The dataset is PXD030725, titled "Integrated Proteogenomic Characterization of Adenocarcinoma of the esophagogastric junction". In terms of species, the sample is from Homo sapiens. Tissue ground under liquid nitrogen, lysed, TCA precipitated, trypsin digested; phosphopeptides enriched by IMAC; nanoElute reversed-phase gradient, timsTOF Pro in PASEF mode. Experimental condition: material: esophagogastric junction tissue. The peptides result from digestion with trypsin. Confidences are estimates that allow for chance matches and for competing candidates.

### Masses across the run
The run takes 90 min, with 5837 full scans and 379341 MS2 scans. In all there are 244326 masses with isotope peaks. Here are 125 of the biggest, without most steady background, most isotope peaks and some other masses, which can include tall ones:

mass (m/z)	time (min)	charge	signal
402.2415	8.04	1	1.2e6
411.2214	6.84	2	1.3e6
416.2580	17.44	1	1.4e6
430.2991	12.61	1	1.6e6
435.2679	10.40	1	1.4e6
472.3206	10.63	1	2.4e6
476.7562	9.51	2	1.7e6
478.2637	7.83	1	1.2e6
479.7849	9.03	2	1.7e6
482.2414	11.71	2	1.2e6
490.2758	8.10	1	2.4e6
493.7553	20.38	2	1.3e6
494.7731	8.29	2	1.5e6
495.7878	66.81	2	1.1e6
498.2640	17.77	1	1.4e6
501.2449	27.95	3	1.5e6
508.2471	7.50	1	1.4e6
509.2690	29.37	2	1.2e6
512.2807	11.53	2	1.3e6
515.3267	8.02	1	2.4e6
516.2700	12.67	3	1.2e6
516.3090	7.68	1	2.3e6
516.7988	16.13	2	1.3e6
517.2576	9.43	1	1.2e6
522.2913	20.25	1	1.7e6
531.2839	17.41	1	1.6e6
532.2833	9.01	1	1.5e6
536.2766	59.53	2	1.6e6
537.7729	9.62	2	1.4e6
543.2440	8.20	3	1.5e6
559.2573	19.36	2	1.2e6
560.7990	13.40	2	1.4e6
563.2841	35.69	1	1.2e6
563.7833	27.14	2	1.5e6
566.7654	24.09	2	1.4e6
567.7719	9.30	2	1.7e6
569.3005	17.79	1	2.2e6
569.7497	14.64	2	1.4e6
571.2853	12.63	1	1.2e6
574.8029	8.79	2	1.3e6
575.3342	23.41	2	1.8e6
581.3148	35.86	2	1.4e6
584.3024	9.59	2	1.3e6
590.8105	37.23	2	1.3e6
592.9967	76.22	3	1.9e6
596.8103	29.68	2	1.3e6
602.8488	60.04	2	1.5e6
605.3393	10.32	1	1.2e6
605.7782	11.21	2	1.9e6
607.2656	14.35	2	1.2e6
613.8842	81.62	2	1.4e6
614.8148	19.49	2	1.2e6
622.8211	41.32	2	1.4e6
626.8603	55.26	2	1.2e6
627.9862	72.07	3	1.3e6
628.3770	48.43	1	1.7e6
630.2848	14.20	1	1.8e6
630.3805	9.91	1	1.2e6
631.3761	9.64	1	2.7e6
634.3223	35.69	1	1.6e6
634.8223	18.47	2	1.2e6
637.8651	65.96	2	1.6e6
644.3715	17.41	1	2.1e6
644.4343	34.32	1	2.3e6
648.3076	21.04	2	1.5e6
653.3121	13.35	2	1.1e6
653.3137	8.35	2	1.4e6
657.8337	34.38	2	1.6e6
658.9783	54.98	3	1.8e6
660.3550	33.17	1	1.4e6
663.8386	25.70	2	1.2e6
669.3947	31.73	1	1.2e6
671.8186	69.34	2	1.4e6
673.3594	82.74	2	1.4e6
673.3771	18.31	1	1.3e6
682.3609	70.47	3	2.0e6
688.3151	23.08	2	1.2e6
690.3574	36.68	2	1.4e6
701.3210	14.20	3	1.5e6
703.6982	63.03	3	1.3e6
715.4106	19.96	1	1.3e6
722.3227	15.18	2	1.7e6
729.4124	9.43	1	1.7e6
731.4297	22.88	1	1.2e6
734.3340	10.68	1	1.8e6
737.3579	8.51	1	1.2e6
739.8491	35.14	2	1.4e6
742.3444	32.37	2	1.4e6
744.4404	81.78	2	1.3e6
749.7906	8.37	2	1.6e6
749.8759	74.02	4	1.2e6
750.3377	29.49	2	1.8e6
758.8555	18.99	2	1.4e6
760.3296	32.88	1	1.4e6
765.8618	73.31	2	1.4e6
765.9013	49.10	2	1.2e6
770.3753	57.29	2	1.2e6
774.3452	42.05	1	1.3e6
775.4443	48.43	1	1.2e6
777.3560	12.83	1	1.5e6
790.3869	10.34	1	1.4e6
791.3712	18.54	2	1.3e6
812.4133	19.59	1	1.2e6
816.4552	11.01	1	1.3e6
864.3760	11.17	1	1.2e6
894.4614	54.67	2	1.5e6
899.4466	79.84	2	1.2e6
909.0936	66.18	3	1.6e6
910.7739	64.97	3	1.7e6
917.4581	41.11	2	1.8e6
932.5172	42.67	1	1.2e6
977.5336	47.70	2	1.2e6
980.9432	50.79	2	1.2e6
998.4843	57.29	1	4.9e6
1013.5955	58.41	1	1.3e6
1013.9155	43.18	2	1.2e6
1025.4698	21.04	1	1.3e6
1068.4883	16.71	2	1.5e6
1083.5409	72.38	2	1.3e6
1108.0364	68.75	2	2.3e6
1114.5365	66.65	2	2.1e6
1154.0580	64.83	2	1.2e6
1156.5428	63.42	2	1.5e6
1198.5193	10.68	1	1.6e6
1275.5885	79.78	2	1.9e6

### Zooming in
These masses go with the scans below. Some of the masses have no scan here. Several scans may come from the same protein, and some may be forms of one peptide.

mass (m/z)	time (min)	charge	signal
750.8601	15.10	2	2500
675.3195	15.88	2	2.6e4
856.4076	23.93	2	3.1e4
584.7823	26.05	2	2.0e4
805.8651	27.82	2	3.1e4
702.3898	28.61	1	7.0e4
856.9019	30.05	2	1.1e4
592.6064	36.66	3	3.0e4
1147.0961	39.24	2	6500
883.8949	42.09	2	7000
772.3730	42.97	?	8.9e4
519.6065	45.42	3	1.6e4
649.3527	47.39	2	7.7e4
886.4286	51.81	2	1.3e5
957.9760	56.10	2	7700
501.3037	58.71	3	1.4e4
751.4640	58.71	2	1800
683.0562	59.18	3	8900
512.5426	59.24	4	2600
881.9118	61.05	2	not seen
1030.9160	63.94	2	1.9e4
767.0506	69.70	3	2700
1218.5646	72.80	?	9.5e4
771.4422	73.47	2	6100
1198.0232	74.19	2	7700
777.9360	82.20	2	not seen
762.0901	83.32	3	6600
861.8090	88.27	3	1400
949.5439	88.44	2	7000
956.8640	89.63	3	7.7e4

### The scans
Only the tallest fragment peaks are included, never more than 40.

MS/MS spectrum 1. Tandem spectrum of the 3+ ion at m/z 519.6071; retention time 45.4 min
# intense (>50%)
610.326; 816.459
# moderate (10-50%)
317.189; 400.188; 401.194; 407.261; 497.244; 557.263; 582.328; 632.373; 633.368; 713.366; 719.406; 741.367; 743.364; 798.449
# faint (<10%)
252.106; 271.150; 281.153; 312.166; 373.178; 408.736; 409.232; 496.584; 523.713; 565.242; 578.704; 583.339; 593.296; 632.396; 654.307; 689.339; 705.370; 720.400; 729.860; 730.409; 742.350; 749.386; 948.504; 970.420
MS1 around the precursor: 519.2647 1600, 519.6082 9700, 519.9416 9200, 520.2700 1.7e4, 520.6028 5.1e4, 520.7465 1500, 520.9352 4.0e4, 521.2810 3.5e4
Fragment ions: b5 610.326, y7 816.459, a5 582.328, y6 719.406, b6 741.367, y5 632.373, y12-NH3++ 713.366, b4 497.244, y7-H2O 798.449, b3 400.188, y3 407.261, y7++ 408.736, b2 271.150, b5-NH3 593.296
Match: NREPLMPSPQFIK (almost certain)

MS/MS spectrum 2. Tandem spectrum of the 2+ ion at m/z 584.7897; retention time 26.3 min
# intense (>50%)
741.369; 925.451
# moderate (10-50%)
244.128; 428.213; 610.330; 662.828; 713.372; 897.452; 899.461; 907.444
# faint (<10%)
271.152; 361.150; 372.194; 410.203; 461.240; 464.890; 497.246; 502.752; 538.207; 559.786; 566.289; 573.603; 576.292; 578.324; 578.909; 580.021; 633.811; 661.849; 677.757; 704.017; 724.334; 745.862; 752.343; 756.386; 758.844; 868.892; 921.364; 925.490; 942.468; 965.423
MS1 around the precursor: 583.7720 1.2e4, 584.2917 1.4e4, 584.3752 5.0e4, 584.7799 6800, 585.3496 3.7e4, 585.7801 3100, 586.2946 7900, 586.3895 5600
Against scan 1, the neutral mass is about 388.23 Da lighter. Shared peaks include that scan's b2, b4, b5 and b6. Shifted by that mass: scan 1's y7 to 428.213 (y4 here).
Fragment ions: b6 741.369, b8 925.451, y4 428.213, y2 244.128, b5 610.330, a6 713.372, b8-H2O 907.444, y4-H2O 410.203, b2 271.152, b9-H2O++ 502.752, a3 372.194, b4 497.246
Match: NREPLMPSPQ (almost certain)

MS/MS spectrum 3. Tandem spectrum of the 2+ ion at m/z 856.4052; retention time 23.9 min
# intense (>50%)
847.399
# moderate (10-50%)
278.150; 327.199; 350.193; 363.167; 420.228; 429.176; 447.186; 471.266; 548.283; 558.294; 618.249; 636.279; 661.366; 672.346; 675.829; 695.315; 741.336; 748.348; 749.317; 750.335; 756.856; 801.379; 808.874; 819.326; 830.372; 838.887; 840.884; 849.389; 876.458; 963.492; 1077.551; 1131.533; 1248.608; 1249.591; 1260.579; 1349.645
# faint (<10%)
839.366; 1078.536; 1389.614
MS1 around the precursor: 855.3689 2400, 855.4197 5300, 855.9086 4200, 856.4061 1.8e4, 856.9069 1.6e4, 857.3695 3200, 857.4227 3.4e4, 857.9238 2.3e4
Fragment ions: prec-H2O++ 847.399, y4 420.228, b3 363.167, y9 963.492, y14++ 756.856, y5 548.283, y14-NH3++ 748.348, y12 1248.608, y6 661.366, y8 876.458, y2 278.150, b4-NH3 447.186, y13 1349.645, b6-NH3 618.249, y10 1077.551, b7 749.317, b8-NH3 819.326
Match: QAYTGNNSSQIQAAMK (almost certain)

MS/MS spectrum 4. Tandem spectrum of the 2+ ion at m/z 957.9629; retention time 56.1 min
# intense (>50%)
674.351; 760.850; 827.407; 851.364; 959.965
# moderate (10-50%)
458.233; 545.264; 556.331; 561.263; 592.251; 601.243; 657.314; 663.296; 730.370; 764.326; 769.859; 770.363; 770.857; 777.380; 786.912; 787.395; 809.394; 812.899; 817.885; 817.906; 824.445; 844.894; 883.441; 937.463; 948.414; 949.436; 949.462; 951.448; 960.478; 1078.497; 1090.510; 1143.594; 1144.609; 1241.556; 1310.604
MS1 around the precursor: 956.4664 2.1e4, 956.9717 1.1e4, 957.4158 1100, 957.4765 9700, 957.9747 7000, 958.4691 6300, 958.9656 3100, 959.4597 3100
Fragment ions: y7 851.364, b6 674.351, y10 1241.556, b6-NH3 657.314, y5 663.296, prec-NH3++ 949.436, y4 592.251, b5 561.263, y9 1078.497, y6 764.326
Match: LADFNIYQVSTAEQC(+57.02)R (highly likely)

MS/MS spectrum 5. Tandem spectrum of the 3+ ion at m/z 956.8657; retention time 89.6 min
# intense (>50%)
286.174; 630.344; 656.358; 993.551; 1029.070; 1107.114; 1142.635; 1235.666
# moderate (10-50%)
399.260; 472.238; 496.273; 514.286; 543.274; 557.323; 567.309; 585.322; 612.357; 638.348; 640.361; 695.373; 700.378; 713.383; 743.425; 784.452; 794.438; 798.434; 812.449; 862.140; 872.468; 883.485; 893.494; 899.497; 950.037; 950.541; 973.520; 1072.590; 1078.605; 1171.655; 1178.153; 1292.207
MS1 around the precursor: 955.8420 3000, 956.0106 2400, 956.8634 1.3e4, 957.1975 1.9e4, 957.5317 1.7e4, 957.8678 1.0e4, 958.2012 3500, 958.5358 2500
Fragment ions: y19++ 1029.070, y21++ 1107.114, y5 630.344, y22++ 1142.635, b7 656.358, b3 286.174, y18++ 993.551, y24++ 1235.666, b9 812.449, b6 585.322, b5 514.286, y8 973.520, b8 713.383, y9 1072.590, y6 743.425, b7-H2O 638.348, b6-H2O 567.309, y23++ 1178.153, b10 883.485, y20++ 1078.605, y10 1171.655, y26+++ 899.497, b4 399.260, b5-H2O 496.273, y16++ 893.494, y25++ 1292.207, y7 872.468, b8-H2O 695.373, y17++ 13C 950.541, a9 784.452, y12++ 700.378, y17++ 950.037, b9-H2O 794.438
Match: TALLDAAGVASLLTTAEVVVTEIPKEEK (almost certain)

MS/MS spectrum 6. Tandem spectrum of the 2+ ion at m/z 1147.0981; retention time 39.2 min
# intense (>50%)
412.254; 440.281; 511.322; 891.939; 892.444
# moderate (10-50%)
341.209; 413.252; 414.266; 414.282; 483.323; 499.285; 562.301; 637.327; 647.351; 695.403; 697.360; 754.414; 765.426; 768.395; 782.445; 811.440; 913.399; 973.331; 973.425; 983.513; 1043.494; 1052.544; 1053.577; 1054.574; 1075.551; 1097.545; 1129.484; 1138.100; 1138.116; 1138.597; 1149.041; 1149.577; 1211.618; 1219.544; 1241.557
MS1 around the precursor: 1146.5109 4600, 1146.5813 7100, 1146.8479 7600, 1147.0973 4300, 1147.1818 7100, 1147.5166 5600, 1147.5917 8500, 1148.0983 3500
Fragment ions: b6 511.322, y22++ 13C 892.444, b5 412.254, y22++ 891.939, y9 811.440, prec-NH3++ 1138.597, y15 1211.618, y8 754.414, b12 983.513, b9 782.445, b8 695.403, y27++ 1097.545, prec-H2O++ 1138.100
Match: VVAAAVPSSGSGVGGGGTAGPGTGGLPR (highly likely)

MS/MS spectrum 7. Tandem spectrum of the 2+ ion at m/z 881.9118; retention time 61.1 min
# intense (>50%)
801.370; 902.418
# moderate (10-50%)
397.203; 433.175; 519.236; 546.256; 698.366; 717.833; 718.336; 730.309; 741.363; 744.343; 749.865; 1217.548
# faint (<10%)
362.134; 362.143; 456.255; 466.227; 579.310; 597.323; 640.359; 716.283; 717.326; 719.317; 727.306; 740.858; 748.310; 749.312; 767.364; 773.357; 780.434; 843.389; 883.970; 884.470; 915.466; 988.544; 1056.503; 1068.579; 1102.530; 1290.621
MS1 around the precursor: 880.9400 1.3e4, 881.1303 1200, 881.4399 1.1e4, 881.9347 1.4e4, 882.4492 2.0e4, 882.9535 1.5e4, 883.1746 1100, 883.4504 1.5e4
Fragment ions: y7 801.370, y8 902.418, y14-NH3++ 741.363, b4 433.175, y14++ 749.865, internal PALD 397.203, y11 1217.548, y4 519.236, b5 546.256, b7-H2O 730.309, b8-H2O 843.389, y14-H2O++ 740.858, b3 362.134, b7 748.310, y10 1102.530, internal PALDSL 597.323
Match: C(+47.98)IPALDSLTPANEDQK (highly likely)

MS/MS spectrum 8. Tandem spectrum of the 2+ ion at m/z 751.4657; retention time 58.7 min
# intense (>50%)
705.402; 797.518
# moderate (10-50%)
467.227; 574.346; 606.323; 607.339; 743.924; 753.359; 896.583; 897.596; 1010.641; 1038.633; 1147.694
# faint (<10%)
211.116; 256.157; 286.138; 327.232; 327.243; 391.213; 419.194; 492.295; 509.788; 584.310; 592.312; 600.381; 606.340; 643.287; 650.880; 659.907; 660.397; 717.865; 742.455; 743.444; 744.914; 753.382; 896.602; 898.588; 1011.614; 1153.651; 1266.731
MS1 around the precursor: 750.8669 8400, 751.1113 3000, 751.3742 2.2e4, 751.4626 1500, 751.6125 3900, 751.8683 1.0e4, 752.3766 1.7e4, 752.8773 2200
Fragment ions: y7 797.518, b7 705.402, y10++ 574.346, y9 1010.641, y10 1147.694, y8 896.583, b5 492.295, prec-H2O++ 742.455, b6 606.340, y12-NH3++ 650.880
Match: IAAVHNVPLSVLIR (highly likely)

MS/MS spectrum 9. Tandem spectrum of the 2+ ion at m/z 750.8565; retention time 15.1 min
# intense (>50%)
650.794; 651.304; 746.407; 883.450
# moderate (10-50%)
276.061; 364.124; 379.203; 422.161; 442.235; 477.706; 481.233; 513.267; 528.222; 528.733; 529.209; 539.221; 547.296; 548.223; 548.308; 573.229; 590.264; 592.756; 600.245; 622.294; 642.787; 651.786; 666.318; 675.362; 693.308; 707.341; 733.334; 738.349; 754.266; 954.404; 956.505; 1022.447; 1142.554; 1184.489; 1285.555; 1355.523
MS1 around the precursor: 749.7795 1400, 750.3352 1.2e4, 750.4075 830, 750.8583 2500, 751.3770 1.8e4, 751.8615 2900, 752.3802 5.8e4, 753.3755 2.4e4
Fragment ions: y7 746.407, y12++ 650.794, y8 883.450, b11++ 592.756, b5-H2O 529.209, y6 675.362, y10++ 513.267, y13++ 707.341, y8++ 442.235, b11 1184.489, b10++ 528.222, y5 547.296, b9 954.404, b9++ 477.706, b6-H2O 600.245, internal C(+57.02)D 276.061
Match: SLC(+57.02)DAAHAQTEVAK (almost certain)

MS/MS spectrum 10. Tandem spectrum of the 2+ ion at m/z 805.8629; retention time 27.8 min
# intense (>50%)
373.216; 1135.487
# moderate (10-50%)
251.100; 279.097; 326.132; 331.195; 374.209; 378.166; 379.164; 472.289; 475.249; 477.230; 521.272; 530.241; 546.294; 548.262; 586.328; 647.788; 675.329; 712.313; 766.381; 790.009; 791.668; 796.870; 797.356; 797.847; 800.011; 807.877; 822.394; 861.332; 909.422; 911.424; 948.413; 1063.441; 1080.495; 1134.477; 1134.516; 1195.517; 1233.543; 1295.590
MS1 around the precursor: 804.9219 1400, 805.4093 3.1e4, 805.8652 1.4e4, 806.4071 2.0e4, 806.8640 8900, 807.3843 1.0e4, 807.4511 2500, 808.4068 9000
Fragment ions: y3 373.216, y10 13C 1135.487, y10 1134.477, b3 378.166, y9 1063.441, b4 477.230, y8 948.413, b2 279.097, y11 1233.543, a2 251.100, y4 472.289, b5 548.262, y5 586.328
Match: YDVVADC(+57.02)SDNVPTR (almost certain)

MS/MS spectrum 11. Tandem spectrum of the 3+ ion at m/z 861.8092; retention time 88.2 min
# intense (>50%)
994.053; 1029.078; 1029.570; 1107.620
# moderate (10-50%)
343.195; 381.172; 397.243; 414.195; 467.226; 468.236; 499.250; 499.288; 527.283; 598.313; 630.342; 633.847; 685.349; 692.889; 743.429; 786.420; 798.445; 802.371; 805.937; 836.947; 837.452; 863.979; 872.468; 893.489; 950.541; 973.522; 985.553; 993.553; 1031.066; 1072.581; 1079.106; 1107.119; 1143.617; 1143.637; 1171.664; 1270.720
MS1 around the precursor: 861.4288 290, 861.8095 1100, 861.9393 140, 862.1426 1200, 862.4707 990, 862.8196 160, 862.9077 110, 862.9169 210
Relative to scan 5, this peptide measures about 285.17 Da lighter. Shared peaks include scan 5's y7, y8, y9, y10, y16++, y18++, y19++ and y21++. Shifted by that mass: scan 5's b9 to 527.283 (b6 here), b10 to 598.313 (b7 here).
Fragment ions: y21++ 13C 1107.620, y19++ 1029.078, y21++ 1107.119, y8 973.522, y5 630.342, b6 527.283, b7 598.313, y6 743.429, b8 685.349, y7 872.468, y15++ 13C 837.452, y18++ 993.553, y9 1072.581, y15++ 836.947, a6 499.288, b9 798.445, y14++ 786.420, y16++ 893.489, y11 1270.720, y10 1171.664
Match: LDAAGVASLLTTAEVVVTEIPKEEK (almost certain)

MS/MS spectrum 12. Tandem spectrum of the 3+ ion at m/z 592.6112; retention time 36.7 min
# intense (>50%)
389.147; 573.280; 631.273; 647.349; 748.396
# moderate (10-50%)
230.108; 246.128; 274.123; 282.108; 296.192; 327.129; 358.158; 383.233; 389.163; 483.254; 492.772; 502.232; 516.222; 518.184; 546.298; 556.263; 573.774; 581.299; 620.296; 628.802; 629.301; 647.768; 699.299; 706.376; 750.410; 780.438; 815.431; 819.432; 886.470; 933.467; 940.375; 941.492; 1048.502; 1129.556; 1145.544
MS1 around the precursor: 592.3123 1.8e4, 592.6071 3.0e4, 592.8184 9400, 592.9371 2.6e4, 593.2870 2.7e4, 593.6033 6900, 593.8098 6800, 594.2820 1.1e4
Fragment ions: y6 748.396, b5 631.273, b3 389.147, y5 647.349, y10++ 573.280, y7 819.432, b4 502.232, b2 274.123, y11-H2O++ 13C 629.301, internal PDN 327.129, y11-H2O++ 628.802, y9 1048.502, y4 546.298, y8 933.467, y10 1145.544, y3 383.233, a2 246.128, b8-NH3 940.375, internal DLE 358.158
Match: C(+57.02)IDLEPDNATTYVHK (almost certain)

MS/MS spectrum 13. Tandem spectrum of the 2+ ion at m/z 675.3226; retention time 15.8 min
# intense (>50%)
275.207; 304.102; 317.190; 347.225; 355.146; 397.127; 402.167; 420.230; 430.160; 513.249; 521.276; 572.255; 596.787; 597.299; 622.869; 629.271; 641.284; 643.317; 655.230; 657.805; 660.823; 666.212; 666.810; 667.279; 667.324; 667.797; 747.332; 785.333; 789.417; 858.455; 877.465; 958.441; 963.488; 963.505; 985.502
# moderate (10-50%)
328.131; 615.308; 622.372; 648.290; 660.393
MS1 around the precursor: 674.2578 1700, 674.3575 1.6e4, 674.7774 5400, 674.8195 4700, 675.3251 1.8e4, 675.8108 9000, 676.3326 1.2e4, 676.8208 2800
Fragment ions: y7 789.417, y4 420.230, y8-H2O 858.455, b8-NH3 785.333, y9 963.488, prec-NH3++ 666.810
Match: TGNNSSQIQAAMK (about even)

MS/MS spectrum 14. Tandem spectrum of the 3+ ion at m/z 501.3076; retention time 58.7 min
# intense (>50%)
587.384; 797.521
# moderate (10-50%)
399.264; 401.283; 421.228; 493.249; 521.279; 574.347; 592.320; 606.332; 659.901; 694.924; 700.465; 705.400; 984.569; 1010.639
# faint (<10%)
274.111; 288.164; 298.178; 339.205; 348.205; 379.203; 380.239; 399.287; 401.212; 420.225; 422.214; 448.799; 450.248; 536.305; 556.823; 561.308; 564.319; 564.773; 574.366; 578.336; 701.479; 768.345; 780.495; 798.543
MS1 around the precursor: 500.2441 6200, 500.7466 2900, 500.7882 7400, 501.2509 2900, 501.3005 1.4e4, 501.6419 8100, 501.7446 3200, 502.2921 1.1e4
The same neutral mass as scan 8, at another charge and at about the same time. The peaks in common include scan 8's b6, b7, y7, y9 and y10++.
Fragment ions: y7 797.521, y5 587.384, y13++ 694.924, b7 705.400, b6 606.332, y3 401.283, y7++ 399.264, y6 700.465, y9 1010.639, y10++ 574.347, y8++ 448.799, a6 578.336, y7-NH3 780.495, internal AVHN 422.214
Match: IAAVHNVPLSVLIR (almost certain)

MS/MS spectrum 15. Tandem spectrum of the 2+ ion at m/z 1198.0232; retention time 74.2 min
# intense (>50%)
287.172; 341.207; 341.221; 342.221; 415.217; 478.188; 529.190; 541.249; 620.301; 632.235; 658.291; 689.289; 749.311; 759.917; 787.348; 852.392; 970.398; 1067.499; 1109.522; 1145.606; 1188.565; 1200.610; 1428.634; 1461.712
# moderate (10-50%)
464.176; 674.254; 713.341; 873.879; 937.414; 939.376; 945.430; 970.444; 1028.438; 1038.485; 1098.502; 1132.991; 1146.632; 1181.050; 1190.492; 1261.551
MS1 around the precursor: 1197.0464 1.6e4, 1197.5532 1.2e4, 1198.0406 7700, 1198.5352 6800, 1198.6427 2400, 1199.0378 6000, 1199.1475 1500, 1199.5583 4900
Fragment ions: b7 749.311, y5 620.301, y10 1109.522, b6-H2O 632.235, y9 1038.485
Match: MQSSSEVGYDAMAGDFVNMVEK (about even)

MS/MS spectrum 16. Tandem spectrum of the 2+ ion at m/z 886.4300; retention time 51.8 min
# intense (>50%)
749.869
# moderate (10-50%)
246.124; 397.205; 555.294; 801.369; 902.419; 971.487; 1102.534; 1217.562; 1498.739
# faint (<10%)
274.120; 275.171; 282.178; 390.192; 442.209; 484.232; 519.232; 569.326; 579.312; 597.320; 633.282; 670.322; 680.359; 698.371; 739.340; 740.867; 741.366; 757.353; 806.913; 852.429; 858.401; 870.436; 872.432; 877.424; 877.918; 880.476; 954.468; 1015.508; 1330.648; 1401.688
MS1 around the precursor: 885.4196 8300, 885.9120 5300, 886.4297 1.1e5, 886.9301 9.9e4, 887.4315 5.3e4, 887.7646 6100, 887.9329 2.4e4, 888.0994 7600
Compared with scan 7, the neutral mass is about 9.04 Da heavier. Recurring here: that scan's y4, y7, y8, y10, y11 and y14++. Moved by the same mass: scan 7's b4 to 442.209, b5 to 555.294, b7 to 757.353.
Fragment ions: y14++ 749.869, y7 801.369, y8 902.419, a2 246.124, b9 971.487, y11 1217.562, y14 1498.739, internal PALD 397.205, y10 1102.534, b5 555.294, b2 274.120, b4 442.209, prec-NH3++ 877.918, b7 757.353, b8 870.436, y9 1015.508, y12 1330.648, prec-H2O++ 877.424, b6 670.322, y14-NH3++ 741.366, internal PALDSL 597.320, y14-H2O++ 740.867, internal IPA 282.178, y5 633.282, b8-H2O 852.429, y3 390.192, y2 275.171, y13 1401.688, b7-H2O 739.340, y4 519.232
Match: C(+57.02)IPALDSLTPANEDQK (almost certain)

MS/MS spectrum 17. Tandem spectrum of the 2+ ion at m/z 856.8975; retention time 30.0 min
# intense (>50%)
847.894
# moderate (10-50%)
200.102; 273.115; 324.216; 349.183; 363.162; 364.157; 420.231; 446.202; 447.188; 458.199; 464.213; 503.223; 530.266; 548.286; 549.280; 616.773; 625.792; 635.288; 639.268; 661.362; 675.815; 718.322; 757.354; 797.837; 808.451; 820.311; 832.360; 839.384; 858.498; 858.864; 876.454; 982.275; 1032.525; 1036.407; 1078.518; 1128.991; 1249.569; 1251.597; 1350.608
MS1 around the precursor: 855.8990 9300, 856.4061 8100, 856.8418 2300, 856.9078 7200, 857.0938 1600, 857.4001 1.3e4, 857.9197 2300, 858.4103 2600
Compared with scan 3, the neutral mass is about 0.98 Da heavier. The peaks in common include scan 3's b3, y4, y5, y6 and y8. Moved by the same mass, divided by the ion's charge: scan 3's y10 to 1078.518, y12 to 1249.569, y13 to 1350.608, y14++ to 757.354.
Fragment ions: prec-H2O++ 847.894, y5 548.286, y4 420.231, y12 1249.569, y14++ 757.354, b3 363.162, y6 661.362, y10 1078.518, y8 876.454, y13 1350.608, b6 635.288, y12-NH3++ 616.773, y13++ 675.815, b4-NH3 447.188, b5-H2O 503.223, b4-H2O 446.202, b4 464.213, b8-NH3 820.311, b2 200.102
Match: QAYTGNN(+0.98)SSQIQAAMK (highly likely); QAYTGN(+0.98)NSSQIQAAMK (less likely)
The site of the modification is ambiguous.

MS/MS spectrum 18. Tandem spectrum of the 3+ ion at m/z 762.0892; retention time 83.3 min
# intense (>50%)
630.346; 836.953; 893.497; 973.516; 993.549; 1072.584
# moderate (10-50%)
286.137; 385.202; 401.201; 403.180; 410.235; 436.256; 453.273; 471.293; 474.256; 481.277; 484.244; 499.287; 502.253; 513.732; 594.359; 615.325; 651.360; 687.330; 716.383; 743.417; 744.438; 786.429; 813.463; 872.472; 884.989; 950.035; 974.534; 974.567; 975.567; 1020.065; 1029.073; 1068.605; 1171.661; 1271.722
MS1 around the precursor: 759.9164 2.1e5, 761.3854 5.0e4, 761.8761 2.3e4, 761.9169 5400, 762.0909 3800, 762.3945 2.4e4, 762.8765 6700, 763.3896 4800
Compared with scan 11, the neutral mass is about 299.16 Da lighter. Shared peaks include that scan's y8, y9, y10, y14++, y15++, y16++, y18++ and y19++. Shifted by that mass: that scan's b9 to 499.287 (b6 here).
Fragment ions: y5 630.346, y8 973.516, y16++ 893.497, y9 1072.584, y15++ 836.953, y18++ 993.549, y19++ 1029.073, y14++ 786.429, y10 1171.661, y7 872.472, y17++ 950.035, a6 471.293, b6-H2O 481.277, internal TTAE 403.180, b6 499.287, internal TAEV 401.201, y16-NH3++ 884.989, y19-H2O++ 1020.065, b7-H2O 594.359
Match: AGVASLLTTAEVVVTEIPKEEK (almost certain)

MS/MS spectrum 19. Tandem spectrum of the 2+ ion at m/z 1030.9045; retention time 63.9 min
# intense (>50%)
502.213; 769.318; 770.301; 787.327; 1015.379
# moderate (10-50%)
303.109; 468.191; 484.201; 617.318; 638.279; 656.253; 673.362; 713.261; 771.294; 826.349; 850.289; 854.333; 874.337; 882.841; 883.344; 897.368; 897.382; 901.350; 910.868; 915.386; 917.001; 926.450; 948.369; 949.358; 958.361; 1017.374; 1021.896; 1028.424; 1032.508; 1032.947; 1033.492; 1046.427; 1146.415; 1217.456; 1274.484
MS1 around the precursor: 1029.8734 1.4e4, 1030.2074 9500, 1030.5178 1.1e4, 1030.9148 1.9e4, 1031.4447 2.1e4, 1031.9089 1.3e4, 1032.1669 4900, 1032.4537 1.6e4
Fragment ions: y9 770.301, b4 502.213, b7 787.327, y12 1015.379, b7-H2O 769.318, b9 915.386, y10 901.350, b10 1046.427, y13 1146.415, b4-H2O 484.201, prec-H2O++ 1021.896, y15 1274.484, b20++ 13C 883.344, y11 958.361, y7 656.253, b19++ 854.333, b6-H2O 638.279, b20++ 882.841, b21++ 948.369, b20-NH3++ 874.337, y5 468.191, b9-H2O 897.382, b8-H2O 826.349, y14 1217.456, internal GGMG 303.109, b10-H2O 1028.424
Match: EEKDPGMGAMGGMGGGMGGGMF (almost certain)

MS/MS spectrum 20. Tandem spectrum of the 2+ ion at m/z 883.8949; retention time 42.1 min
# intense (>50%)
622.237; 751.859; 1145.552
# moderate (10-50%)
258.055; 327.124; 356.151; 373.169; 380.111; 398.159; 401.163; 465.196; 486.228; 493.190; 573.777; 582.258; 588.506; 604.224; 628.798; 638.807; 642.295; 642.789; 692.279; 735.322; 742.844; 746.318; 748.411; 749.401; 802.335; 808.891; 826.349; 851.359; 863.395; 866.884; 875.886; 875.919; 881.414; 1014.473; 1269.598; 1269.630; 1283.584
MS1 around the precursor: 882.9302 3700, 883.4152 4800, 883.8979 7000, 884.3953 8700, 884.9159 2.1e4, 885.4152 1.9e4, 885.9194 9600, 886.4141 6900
Fragment ions: b5 622.237, y13++ 751.859, y10 1145.552, b3 380.111, b4 493.190, b5-H2O 604.224, y11-H2O++ 628.798, b14-NH3++ 802.335, y13-H2O++ 742.844
Match: C(+47.98)IDLEPDNATTYVHK (about even)

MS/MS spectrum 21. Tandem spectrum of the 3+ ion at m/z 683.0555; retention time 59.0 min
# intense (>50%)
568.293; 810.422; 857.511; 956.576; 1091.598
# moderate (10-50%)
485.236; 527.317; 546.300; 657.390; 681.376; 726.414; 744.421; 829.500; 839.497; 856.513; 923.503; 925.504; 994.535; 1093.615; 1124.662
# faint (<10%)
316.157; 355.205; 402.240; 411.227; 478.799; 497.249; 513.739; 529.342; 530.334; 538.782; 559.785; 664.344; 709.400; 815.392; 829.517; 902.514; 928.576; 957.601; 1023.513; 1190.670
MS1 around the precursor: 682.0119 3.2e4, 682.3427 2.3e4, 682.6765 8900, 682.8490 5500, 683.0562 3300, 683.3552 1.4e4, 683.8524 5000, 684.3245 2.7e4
Fragment ions: b9 956.576, y10 1091.598, b8 857.511, y7 810.422, y5 568.293, y6 681.376, b7 744.421, y10++ 546.300, b7-H2O 726.414, y9 994.535, b8-H2O 839.497, y8 923.503, b6 657.390, b10++ 527.317, b11 1124.662, y11 1190.670, y4 497.249, y6-NH3 664.344, a9 928.576, a8 829.517
Match: KISSIQSIVPALEIANAHR (almost certain)

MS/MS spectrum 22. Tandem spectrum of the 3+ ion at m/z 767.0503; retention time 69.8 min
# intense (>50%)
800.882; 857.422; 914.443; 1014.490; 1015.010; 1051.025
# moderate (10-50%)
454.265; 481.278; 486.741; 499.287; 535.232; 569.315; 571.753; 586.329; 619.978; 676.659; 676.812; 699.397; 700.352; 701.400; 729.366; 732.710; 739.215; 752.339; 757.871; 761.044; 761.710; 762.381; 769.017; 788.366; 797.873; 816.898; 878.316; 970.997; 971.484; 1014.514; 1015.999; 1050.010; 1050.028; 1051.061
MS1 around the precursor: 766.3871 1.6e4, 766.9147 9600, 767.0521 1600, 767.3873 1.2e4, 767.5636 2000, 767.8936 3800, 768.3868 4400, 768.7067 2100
Fragment ions: y16++ 914.443, y15++ 857.422, y14++ 800.882, b5-H2O 454.265, y19+++ 700.352, b7 699.397, y19++ 1050.028, b6 586.329, y18++ 1014.514, y17++ 970.997, prec-H2O+++ 761.044
Match: SLASLNLSGC(+57.02)VHC(+57.02)LSPDSLLR (highly likely)

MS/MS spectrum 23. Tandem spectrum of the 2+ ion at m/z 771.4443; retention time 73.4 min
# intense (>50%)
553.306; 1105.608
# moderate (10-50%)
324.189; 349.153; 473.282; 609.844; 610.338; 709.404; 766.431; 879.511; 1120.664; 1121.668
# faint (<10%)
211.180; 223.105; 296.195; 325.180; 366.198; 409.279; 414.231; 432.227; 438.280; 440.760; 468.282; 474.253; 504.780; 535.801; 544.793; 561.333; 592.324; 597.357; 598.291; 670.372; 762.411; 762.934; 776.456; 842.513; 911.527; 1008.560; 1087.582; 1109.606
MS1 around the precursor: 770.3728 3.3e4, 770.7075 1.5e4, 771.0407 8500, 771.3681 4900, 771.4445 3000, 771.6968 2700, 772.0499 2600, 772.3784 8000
Fragment ions: y10 1105.608, y10++ 553.306, y11++ 609.844, y7 766.431, y5 610.338, b3 324.189, y4 473.282, y8 879.511, y6 709.404, y9 1008.560, y9++ 504.780, b7 776.456, y10-H2O 1087.582, prec-NH3++ 762.934, a3 296.195, b11-NH3 1109.606, y10-NH3++ 544.793
Match: (-17.03)-QLVLPELGVHGQLR (almost certain)

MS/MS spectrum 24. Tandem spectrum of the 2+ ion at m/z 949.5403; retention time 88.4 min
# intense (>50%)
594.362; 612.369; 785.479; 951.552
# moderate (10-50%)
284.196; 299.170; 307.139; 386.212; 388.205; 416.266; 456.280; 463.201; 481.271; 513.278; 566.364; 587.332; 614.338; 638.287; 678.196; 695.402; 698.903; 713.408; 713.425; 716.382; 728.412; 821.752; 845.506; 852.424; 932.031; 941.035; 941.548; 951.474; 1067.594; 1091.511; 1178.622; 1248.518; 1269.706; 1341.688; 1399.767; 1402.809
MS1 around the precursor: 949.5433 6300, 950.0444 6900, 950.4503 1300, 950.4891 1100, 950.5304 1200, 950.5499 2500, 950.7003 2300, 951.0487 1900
Fragment ions: b7-H2O 594.362, y7 785.479, b7 612.369, b8-H2O 695.402, b6-H2O 481.271, y5 587.332, b4 299.170, y10-NH3 1067.594, b8 713.425, prec-NH3++ 941.035, y12-NH3 1269.706
Match: AGVASLLTTAEVVVTEIPK (more likely than not)

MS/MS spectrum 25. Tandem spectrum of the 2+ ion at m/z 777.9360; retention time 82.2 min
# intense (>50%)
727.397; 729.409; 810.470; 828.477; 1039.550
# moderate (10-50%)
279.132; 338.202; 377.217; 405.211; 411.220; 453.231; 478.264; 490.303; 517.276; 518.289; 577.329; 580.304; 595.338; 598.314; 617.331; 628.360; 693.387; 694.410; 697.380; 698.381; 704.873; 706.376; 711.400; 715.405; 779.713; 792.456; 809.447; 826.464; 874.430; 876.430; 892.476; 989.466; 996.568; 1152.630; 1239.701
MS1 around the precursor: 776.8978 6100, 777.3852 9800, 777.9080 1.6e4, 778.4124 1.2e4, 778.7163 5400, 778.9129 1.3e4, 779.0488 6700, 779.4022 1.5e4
Fragment ions: y7 727.397, b8-H2O 810.470, b8 828.477, b7 729.409, y8 826.464, internal PALE 411.220, b7-H2O 711.400, b10 996.568, b6-H2O 598.314
Match: ISSIQSIVPALEIAN (about even)

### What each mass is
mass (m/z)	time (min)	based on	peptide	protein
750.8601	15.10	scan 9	SLC(+57.02)DAAHAQTEVAK	TOMM70
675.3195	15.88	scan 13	TGNNSSQIQAAMK (uncertain)	TOMM70, if the peptide is right
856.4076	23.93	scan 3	QAYTGNNSSQIQAAMK	TOMM70
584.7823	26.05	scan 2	NREPLMPSPQ	TOMM70
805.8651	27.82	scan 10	YDVVADC(+57.02)SDNVPTR	MOCS3
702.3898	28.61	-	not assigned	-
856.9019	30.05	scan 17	QAYTGNN(+0.98)SSQIQAAMK (site uncertain)	TOMM70
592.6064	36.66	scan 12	C(+57.02)IDLEPDNATTYVHK	TOMM70
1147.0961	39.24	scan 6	VVAAAVPSSGSGVGGGGTAGPGTGGLPR	TOMM70
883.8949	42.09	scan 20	C(+47.98)IDLEPDNATTYVHK (only a guess)	TOMM70, if the peptide is right
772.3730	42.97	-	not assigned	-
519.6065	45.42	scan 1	NREPLMPSPQFIK	TOMM70
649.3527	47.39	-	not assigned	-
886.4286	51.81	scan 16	C(+57.02)IPALDSLTPANEDQK	HSPD1
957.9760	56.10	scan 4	LADFNIYQVSTAEQC(+57.02)R	BLTP3B
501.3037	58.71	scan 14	IAAVHNVPLSVLIR	SRXN1
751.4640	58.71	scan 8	IAAVHNVPLSVLIR	SRXN1
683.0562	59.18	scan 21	KISSIQSIVPALEIANAHR	HSPD1
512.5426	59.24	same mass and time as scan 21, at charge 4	KISSIQSIVPALEIANAHR	HSPD1
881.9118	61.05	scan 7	C(+47.98)IPALDSLTPANEDQK	HSPD1
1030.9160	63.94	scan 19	EEKDPGMGAMGGMGGGMGGGMF	HSPD1
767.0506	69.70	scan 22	SLASLNLSGC(+57.02)VHC(+57.02)LSPDSLLR	FBXL18
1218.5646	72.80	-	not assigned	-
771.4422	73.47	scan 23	(-17.03)-QLVLPELGVHGQLR	MOCS3
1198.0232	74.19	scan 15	MQSSSEVGYDAMAGDFVNMVEK (uncertain)	HSPD1, if the peptide is right
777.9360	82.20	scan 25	ISSIQSIVPALEIAN (uncertain)	HSPD1, if the peptide is right
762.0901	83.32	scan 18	AGVASLLTTAEVVVTEIPKEEK	HSPD1
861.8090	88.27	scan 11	LDAAGVASLLTTAEVVVTEIPKEEK	HSPD1
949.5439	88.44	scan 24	AGVASLLTTAEVVVTEIPK (uncertain)	HSPD1, if the peptide is right
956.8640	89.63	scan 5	TALLDAAGVASLLTTAEVVVTEIPKEEK	HSPD1

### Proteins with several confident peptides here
- Scans 1, 2, 3, 6, 9, 12 and 17: 6 peptides of Mitochondrial import receptor subunit TOM70 (TOMM70, O94826). These scans cover residues 11-38, 246-258, 448-463, 502-516 and 586-599 of its 608 residues. Scans 13 and 20 may belong here too.
- Scans 5, 7, 11, 16, 18, 19 and 21: 6 peptides of 60 kDa heat shock protein, mitochondrial (HSPD1, P10809). These scans cover residues 250-268, 447-462 and 527-573 of its 573 residues. Scans 15, 24 and 25 may belong here too.
- Scans 10 and 23: 2 peptides of Adenylyltransferase and sulfurtransferase MOCS3 (MOCS3, O95396). These scans cover residues 66-79 and 173-186 of its 460 residues.